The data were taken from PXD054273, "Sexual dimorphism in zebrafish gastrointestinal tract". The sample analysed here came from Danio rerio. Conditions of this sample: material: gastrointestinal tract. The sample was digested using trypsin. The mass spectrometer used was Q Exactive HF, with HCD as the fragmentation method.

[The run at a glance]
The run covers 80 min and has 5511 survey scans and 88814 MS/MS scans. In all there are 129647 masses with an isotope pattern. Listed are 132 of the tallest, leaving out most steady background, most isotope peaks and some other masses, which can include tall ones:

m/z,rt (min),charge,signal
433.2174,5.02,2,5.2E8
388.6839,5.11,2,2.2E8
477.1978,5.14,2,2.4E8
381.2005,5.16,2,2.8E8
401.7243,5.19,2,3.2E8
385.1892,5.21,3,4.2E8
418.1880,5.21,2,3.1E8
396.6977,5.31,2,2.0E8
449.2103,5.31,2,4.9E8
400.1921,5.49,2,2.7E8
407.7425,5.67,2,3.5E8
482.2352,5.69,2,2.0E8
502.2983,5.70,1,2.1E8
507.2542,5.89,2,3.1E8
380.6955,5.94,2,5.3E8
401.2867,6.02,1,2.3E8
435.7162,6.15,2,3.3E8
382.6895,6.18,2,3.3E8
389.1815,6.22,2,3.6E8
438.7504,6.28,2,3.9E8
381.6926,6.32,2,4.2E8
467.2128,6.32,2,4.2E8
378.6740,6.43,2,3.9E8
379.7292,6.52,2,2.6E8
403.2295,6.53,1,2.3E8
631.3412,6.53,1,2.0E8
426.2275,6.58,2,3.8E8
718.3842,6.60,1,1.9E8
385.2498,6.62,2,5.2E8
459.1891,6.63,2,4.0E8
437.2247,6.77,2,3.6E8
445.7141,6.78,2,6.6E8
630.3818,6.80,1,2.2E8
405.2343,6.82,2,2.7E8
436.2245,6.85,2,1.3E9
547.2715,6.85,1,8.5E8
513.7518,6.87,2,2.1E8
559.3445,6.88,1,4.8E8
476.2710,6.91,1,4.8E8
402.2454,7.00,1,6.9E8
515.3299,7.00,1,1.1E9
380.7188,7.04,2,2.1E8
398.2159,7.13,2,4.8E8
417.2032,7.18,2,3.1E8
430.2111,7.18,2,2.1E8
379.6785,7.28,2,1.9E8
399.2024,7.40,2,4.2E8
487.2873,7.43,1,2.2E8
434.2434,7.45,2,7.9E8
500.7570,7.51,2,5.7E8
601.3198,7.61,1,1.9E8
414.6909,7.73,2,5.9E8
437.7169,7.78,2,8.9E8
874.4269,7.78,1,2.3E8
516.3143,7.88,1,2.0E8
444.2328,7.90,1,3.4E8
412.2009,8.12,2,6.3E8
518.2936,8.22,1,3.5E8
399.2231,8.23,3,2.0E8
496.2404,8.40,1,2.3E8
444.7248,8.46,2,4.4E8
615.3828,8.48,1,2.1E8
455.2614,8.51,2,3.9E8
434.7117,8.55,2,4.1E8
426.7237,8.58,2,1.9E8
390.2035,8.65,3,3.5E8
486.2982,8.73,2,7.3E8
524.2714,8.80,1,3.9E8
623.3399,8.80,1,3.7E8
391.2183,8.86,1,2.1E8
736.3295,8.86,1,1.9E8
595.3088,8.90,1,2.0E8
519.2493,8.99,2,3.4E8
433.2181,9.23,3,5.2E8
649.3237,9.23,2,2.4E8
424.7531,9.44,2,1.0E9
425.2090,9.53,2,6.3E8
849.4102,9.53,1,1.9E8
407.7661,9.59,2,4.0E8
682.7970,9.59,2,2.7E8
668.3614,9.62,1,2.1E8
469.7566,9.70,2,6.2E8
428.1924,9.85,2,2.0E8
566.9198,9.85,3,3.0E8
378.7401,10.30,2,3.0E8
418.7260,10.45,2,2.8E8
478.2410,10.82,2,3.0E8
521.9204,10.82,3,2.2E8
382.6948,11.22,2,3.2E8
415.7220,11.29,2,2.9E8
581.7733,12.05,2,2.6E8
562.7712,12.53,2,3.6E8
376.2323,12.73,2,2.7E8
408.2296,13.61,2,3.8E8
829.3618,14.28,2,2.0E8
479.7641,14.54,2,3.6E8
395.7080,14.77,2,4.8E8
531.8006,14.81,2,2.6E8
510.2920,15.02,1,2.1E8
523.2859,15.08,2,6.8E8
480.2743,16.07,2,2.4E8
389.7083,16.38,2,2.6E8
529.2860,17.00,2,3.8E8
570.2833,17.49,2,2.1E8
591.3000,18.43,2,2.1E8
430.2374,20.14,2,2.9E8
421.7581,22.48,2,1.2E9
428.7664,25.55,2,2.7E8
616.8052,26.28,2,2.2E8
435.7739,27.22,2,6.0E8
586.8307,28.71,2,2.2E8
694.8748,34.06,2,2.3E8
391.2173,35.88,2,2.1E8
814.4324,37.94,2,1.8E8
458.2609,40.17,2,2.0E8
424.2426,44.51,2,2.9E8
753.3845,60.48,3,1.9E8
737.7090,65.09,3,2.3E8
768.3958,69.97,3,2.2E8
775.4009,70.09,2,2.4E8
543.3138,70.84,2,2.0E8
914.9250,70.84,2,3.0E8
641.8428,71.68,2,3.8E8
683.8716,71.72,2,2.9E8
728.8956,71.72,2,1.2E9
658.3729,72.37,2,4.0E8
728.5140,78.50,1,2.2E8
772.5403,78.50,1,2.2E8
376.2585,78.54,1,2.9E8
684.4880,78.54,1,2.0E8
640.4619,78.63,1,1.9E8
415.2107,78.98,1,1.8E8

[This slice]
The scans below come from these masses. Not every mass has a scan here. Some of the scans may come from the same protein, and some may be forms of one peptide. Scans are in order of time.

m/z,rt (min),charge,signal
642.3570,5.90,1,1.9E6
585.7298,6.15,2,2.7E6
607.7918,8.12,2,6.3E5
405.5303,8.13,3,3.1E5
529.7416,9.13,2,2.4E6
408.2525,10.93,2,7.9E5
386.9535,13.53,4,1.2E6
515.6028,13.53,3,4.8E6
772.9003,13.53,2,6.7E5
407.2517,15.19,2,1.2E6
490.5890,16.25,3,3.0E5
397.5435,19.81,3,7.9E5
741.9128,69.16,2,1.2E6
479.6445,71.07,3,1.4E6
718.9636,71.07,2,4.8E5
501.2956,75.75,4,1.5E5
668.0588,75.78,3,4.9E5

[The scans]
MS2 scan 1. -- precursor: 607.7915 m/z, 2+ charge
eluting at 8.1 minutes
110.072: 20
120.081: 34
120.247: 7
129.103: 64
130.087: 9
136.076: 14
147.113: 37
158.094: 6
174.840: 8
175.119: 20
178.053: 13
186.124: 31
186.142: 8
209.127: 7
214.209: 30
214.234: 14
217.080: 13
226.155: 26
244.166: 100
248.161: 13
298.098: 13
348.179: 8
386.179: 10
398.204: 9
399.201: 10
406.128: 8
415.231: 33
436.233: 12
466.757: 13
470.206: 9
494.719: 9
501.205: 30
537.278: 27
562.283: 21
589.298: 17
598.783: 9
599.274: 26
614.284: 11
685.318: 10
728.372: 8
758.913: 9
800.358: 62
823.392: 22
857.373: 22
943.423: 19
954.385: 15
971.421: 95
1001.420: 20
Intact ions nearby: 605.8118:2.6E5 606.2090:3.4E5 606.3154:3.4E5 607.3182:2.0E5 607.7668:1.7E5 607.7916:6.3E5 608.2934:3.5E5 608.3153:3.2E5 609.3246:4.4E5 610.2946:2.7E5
Fragment assignments: y1 +K 147.113 | y2 +P 244.166 | y4 +GN 415.231 | b3 +RND 386.179 | b4 +D 501.205 | b5 +I 614.284 | b6 +A 685.318 | b7 +D 800.358 | b8 +G 857.373 | b9 +N 971.421 | y1-H2O 129.103 | y1-NH3 130.087 | y2-H2O 226.155 | y4-NH3 398.204 | b9-NH3 954.385 | a9 943.423 | precursor-H2O++ 598.783 | precursor-NH3++ 599.274
Proposed peptide: RNDDIADGNPK 99%

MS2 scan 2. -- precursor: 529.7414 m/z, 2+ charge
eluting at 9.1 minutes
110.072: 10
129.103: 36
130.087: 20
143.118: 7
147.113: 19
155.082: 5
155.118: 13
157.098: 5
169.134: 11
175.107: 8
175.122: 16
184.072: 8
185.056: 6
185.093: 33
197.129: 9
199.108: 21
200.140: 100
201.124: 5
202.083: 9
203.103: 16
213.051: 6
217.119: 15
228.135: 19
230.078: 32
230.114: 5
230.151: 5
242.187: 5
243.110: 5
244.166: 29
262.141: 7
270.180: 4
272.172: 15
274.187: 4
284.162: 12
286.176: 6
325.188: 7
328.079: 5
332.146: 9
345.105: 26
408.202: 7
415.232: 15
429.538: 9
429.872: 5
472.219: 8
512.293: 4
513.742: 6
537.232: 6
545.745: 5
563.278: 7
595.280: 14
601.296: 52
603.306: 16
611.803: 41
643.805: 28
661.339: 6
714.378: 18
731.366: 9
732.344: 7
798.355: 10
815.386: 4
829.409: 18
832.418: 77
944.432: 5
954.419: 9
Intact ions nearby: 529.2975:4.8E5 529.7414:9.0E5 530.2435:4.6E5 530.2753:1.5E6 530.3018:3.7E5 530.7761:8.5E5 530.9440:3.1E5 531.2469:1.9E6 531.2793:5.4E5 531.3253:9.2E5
Against scan 1, this peptide measures about 156.10 Da lighter. Recurring here: that scan's y1, y2 and y4. Shifted by that mass: scan 1's b3 to 230.078 (b2 here), b4 to 345.105 (b3 here).
Fragment assignments: y1 +K 147.113 | y2 +P 244.166 | y4 +GN 415.232 | y6 +AD 601.296 | y7 +I 714.378 | y8 +D 829.409 | y9 +D 944.432 | b2 +ND 230.078 | b3 +D 345.105 | y1-H2O 129.103 | y1-NH3 130.087 | b2-NH3 213.051 | b3-NH3 328.079 | a2 202.083
Proposed peptide: NDDIADGNPK 99%

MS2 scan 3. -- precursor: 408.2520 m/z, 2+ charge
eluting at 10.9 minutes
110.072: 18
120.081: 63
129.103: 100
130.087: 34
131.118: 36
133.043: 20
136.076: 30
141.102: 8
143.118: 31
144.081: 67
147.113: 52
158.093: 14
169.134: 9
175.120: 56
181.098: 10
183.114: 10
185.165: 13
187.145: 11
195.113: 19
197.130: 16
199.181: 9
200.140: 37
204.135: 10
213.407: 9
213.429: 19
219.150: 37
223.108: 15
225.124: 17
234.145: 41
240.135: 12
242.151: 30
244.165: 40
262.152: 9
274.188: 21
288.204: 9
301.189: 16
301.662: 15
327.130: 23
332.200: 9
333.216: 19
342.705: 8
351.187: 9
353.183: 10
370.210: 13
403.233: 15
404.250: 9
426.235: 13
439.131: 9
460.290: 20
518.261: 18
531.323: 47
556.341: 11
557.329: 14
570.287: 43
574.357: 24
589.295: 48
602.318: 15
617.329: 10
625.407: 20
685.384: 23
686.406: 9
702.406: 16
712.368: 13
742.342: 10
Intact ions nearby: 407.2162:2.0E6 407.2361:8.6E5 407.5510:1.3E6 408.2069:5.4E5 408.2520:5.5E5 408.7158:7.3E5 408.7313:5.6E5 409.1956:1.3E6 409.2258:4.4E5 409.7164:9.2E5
Fragment assignments: y1 +K 147.113 | y2 +S 234.145 | y3 +V 333.216 | y5 +QI 574.357 | b2 +LQ 242.151 | b3 +Q 370.210 | y1-H2O 129.103 | y1-NH3 130.087 | y5-NH3 557.329 | y6-NH3 685.384 | y6-H2O++ 342.705 | b2-NH3 225.124 | b3-NH3 353.183
Proposed peptide: LQQIVSK 95%

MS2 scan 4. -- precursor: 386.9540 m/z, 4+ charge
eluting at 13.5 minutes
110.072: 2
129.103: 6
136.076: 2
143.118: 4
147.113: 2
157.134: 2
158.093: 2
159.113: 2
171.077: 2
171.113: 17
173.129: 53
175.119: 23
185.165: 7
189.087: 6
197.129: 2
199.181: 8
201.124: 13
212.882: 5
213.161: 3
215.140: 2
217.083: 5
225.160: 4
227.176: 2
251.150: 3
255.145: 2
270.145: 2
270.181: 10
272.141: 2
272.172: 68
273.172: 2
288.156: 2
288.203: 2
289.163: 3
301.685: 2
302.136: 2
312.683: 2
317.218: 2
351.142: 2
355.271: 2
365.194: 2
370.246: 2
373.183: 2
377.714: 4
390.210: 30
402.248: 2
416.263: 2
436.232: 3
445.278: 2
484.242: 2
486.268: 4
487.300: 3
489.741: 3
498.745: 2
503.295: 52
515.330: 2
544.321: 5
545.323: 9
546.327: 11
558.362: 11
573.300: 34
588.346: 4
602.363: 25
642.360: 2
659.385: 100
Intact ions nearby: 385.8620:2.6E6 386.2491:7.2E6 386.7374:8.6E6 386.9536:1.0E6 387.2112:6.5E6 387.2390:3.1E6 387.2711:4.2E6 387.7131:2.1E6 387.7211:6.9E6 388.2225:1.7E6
Fragment assignments: y1 +R 175.119 | y4 +QLA 487.300 | y5++ +H 312.683 | y8++ +ENE 498.745 | b2 +LH 251.150 | b3 +N 365.194 | b4 +A 436.232 | y1-NH3 158.093 | y8-H2O++ 489.741 | Imm-H 110.072
Proposed peptide: LHNALENEHQLAR 90%

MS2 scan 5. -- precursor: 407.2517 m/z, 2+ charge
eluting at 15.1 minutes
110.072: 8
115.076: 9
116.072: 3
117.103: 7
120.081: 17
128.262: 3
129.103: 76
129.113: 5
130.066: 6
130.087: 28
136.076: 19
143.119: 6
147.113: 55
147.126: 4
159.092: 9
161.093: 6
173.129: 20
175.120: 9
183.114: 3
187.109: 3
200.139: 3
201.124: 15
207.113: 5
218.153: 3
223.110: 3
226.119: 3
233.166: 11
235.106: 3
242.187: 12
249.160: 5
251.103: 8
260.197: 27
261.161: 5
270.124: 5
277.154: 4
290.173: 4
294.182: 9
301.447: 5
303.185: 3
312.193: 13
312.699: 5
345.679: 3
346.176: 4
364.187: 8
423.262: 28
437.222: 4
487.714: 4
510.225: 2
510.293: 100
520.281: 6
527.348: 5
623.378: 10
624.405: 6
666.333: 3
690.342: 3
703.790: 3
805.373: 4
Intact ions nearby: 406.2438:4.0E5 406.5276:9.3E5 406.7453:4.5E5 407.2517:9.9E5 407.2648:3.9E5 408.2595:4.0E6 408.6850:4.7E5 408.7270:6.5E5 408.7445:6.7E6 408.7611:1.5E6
Fragment assignments: no assignments
Proposed peptide: no confident match

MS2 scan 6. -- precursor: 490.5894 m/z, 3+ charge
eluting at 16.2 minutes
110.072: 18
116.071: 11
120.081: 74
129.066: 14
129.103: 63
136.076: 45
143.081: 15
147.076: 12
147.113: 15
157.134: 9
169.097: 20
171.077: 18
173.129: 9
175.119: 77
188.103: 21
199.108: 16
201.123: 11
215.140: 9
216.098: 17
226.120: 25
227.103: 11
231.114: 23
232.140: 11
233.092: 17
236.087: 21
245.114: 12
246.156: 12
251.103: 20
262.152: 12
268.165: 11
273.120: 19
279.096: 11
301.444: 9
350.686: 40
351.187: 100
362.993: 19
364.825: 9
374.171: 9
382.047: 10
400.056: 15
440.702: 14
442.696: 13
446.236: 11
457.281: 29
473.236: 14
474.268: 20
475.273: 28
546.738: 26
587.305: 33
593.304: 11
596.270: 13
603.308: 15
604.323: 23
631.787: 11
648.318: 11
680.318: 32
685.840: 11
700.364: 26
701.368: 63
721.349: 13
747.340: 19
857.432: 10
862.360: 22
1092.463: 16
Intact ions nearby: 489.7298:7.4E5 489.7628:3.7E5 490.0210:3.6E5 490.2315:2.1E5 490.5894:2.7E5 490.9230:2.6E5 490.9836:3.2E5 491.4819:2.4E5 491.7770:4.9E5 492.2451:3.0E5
Fragment assignments: y1 +R 175.119 | y7 857.432 | y10++ +TNI 593.304 | y12++ +GQ 685.840 | b7 700.364 | b12++ 648.318 | a2 129.103 | Imm-H 110.072
Proposed peptide: VGQTNISHM[+15.9949]LTPR 90%

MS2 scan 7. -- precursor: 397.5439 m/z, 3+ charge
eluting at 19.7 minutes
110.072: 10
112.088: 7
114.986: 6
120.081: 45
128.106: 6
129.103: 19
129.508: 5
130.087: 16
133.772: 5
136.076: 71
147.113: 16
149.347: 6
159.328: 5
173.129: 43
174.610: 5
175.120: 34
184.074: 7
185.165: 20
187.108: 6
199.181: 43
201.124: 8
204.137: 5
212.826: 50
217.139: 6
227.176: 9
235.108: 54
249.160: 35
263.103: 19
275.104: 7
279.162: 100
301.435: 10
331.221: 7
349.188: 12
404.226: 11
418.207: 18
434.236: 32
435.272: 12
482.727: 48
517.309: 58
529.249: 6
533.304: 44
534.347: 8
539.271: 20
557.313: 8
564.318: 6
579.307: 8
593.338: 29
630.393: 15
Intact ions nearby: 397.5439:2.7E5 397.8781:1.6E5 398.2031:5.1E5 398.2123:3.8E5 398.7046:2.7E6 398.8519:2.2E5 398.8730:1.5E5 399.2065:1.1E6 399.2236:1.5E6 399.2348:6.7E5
Fragment assignments: y1 +R 175.120 | y2 +R 331.221 | y4 +PE 557.313 | y4++ 279.162 | y6++ +YD 418.207 | y7++ +E 482.727 | y8++ +I 539.271 | b2 +LI 227.176 | a2 199.181 | Imm-R-NH3 112.088 | Imm-Y 136.076
Proposed peptide: LIEYDPERR 99%

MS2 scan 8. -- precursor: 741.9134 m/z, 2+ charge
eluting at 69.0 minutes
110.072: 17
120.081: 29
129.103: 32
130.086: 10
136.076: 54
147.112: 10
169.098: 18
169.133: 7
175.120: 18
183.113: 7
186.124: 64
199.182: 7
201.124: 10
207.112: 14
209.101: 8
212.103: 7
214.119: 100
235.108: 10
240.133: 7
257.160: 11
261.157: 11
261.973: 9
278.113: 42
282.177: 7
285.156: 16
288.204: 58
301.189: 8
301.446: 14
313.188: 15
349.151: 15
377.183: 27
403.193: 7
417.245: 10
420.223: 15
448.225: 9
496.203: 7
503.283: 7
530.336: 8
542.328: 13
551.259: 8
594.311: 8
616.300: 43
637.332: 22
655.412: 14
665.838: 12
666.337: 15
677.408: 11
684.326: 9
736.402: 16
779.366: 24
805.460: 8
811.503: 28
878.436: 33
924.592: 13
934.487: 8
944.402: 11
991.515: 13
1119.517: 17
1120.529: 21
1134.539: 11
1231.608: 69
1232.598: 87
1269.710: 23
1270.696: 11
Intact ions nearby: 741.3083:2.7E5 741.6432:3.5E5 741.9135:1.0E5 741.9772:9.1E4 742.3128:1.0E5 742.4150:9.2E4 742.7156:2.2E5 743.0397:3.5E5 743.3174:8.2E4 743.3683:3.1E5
Fragment assignments: y1 +K 147.112 | y3 +GP 301.189 | y6 +GIA 542.328 | y7 +L 655.412 | y9 +GV 811.503 | y10 +I 924.592 | y13 +TDE 1269.710 | b2 +NV 214.119 | y1-H2O 129.103 | y1-NH3 130.086 | a2 186.124
Proposed peptide: NVTDEIGVLGIAGPK 99%

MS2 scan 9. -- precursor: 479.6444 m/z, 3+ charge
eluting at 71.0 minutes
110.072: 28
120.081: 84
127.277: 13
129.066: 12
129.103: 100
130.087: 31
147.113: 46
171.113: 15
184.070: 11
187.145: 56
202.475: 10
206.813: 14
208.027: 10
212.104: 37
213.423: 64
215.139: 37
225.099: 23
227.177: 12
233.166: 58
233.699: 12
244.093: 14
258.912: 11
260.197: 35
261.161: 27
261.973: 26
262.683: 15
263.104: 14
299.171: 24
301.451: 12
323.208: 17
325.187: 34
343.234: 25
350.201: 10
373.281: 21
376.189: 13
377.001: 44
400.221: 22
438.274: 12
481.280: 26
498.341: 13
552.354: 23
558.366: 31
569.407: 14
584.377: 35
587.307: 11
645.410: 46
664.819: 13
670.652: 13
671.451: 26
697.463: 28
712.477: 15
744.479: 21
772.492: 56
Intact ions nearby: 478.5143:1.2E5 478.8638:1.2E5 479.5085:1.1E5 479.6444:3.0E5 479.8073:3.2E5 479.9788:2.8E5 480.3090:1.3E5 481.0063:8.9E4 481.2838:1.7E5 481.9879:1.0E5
Fragment assignments: y1 +K 147.113 | y2 +L 260.197 | y3 +I 373.281 | y3++ 187.145 | y5 +NA 558.366 | y6 +L 671.451 | y7 +T 772.492 | b5 552.354 | y1-H2O 129.103 | y1-NH3 130.087 | internal LNA 299.171 | internal PNL 325.187 | internal TLNA 400.221 | internal PNLL 438.274
Proposed peptide: VKPNLLTLNAILK 99%

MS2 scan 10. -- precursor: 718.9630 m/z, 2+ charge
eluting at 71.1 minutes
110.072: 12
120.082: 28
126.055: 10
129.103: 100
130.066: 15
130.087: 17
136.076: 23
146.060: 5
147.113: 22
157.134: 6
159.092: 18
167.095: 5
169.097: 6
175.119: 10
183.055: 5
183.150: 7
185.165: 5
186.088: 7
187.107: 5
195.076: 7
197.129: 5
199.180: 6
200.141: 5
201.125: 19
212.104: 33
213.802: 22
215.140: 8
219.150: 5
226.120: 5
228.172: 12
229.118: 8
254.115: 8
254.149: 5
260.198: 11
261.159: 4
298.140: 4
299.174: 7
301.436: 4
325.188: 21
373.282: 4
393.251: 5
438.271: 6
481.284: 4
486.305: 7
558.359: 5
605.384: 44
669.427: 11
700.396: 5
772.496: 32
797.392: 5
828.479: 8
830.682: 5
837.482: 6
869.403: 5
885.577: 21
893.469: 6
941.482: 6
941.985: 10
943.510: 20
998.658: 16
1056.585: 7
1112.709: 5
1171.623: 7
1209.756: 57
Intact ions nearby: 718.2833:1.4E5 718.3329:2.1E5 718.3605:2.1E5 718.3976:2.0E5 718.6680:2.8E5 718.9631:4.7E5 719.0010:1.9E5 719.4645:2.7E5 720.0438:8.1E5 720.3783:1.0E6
Same neutral mass as scan 9, in a different charge state and at about the same time. Recurring here: that scan's y1, y2, y3, y5 and y7.
Fragment assignments: y1 +K 147.113 | y2 +L 260.198 | y3 +I 373.282 | y5 +NA 558.359 | y7 +TL 772.496 | y8 +L 885.577 | y9 +L 998.658 | y10 +N 1112.709 | y11 +P 1209.756 | y11++ 605.384 | y12++ +K 669.427 | b2 +VK 228.172 | y1-H2O 129.103 | y1-NH3 130.087 | internal LNA 299.174 | internal PNL 325.188 | internal PNLL 438.271
Proposed peptide: VKPNLLTLNAILK 99%

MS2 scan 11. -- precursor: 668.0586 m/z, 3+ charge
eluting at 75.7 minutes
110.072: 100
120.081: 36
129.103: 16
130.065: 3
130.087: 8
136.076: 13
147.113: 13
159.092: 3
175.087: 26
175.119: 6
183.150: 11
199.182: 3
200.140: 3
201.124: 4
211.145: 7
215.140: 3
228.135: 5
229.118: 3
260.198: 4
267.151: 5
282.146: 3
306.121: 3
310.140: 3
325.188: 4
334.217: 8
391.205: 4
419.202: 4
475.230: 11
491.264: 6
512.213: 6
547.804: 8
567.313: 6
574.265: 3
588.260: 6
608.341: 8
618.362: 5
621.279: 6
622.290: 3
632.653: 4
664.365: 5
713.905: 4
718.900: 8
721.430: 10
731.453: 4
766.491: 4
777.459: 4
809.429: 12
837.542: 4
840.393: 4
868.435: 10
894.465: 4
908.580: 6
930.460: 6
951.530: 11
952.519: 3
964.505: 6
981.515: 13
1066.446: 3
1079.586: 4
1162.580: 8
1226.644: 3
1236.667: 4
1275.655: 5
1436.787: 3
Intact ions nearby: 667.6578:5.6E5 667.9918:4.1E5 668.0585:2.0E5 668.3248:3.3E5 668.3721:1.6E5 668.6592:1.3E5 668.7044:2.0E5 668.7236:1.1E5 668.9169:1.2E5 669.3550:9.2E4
Fragment assignments: y1 +K 147.113 | y6++ 334.217 | y7 +V 766.491 | y8 +A 837.542 | y9 +A 908.580 | b8 868.435 | b9 +L 981.515 | b9++ 491.264 | b10++ +L 547.804 | b12 +AA 1236.667 | y1-H2O 129.103 | y1-NH3 130.087 | b9-NH3 964.505 | Imm-H 110.072 | Imm-F 120.081
Proposed peptide: ADVHIFNALLAAVPAVRPK 90%

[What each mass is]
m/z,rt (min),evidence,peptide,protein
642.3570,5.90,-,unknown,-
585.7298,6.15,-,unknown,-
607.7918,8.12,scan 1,RNDDIADGNPK,plecb
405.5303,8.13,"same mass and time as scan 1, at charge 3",RNDDIADGNPK,plecb
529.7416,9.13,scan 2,NDDIADGNPK,plecb
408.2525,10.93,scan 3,LQQIVSK,plecb
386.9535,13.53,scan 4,LHNALENEHQLAR,dkc1
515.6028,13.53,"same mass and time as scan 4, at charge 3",LHNALENEHQLAR,dkc1
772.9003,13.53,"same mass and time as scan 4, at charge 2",LHNALENEHQLAR,dkc1
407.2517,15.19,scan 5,unknown,-
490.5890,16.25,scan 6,VGQTNISHM[+15.9949]LTPR,dmgdh
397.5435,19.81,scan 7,LIEYDPERR,dkc1
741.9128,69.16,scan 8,NVTDEIGVLGIAGPK,dmgdh
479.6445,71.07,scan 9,VKPNLLTLNAILK,ptcd3
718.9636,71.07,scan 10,VKPNLLTLNAILK,ptcd3
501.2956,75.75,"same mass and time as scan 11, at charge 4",ADVHIFNALLAAVPAVRPK,ptcd3
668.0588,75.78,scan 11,ADVHIFNALLAAVPAVRPK,ptcd3

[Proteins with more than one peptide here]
- Scans 1, 2 and 3: 3 peptides of Plectin isoform X1 (plecb, A0A8M9PDC8). These scans cover residues 1515-1525 and 1792-1798 of its 5908 residues.
- Scans 4 and 7: 2 peptides of H/ACA ribonucleoprotein complex subunit DKC1 (dkc1, F1Q749). These scans cover residues 154-166 and 199-207 of its 506 residues.
- Scans 6 and 8: 2 peptides of Dimethylglycine dehydrogenase, mitochondrial (dmgdh, A0AC58IBU5). These scans cover residues 560-572 and 620-634 of its 862 residues.
- Scans 9, 10 and 11: 2 peptides of Small ribosomal subunit protein mS39 (ptcd3, Q32LU7). These scans cover residues 283-301 and 321-333 of its 667 residues.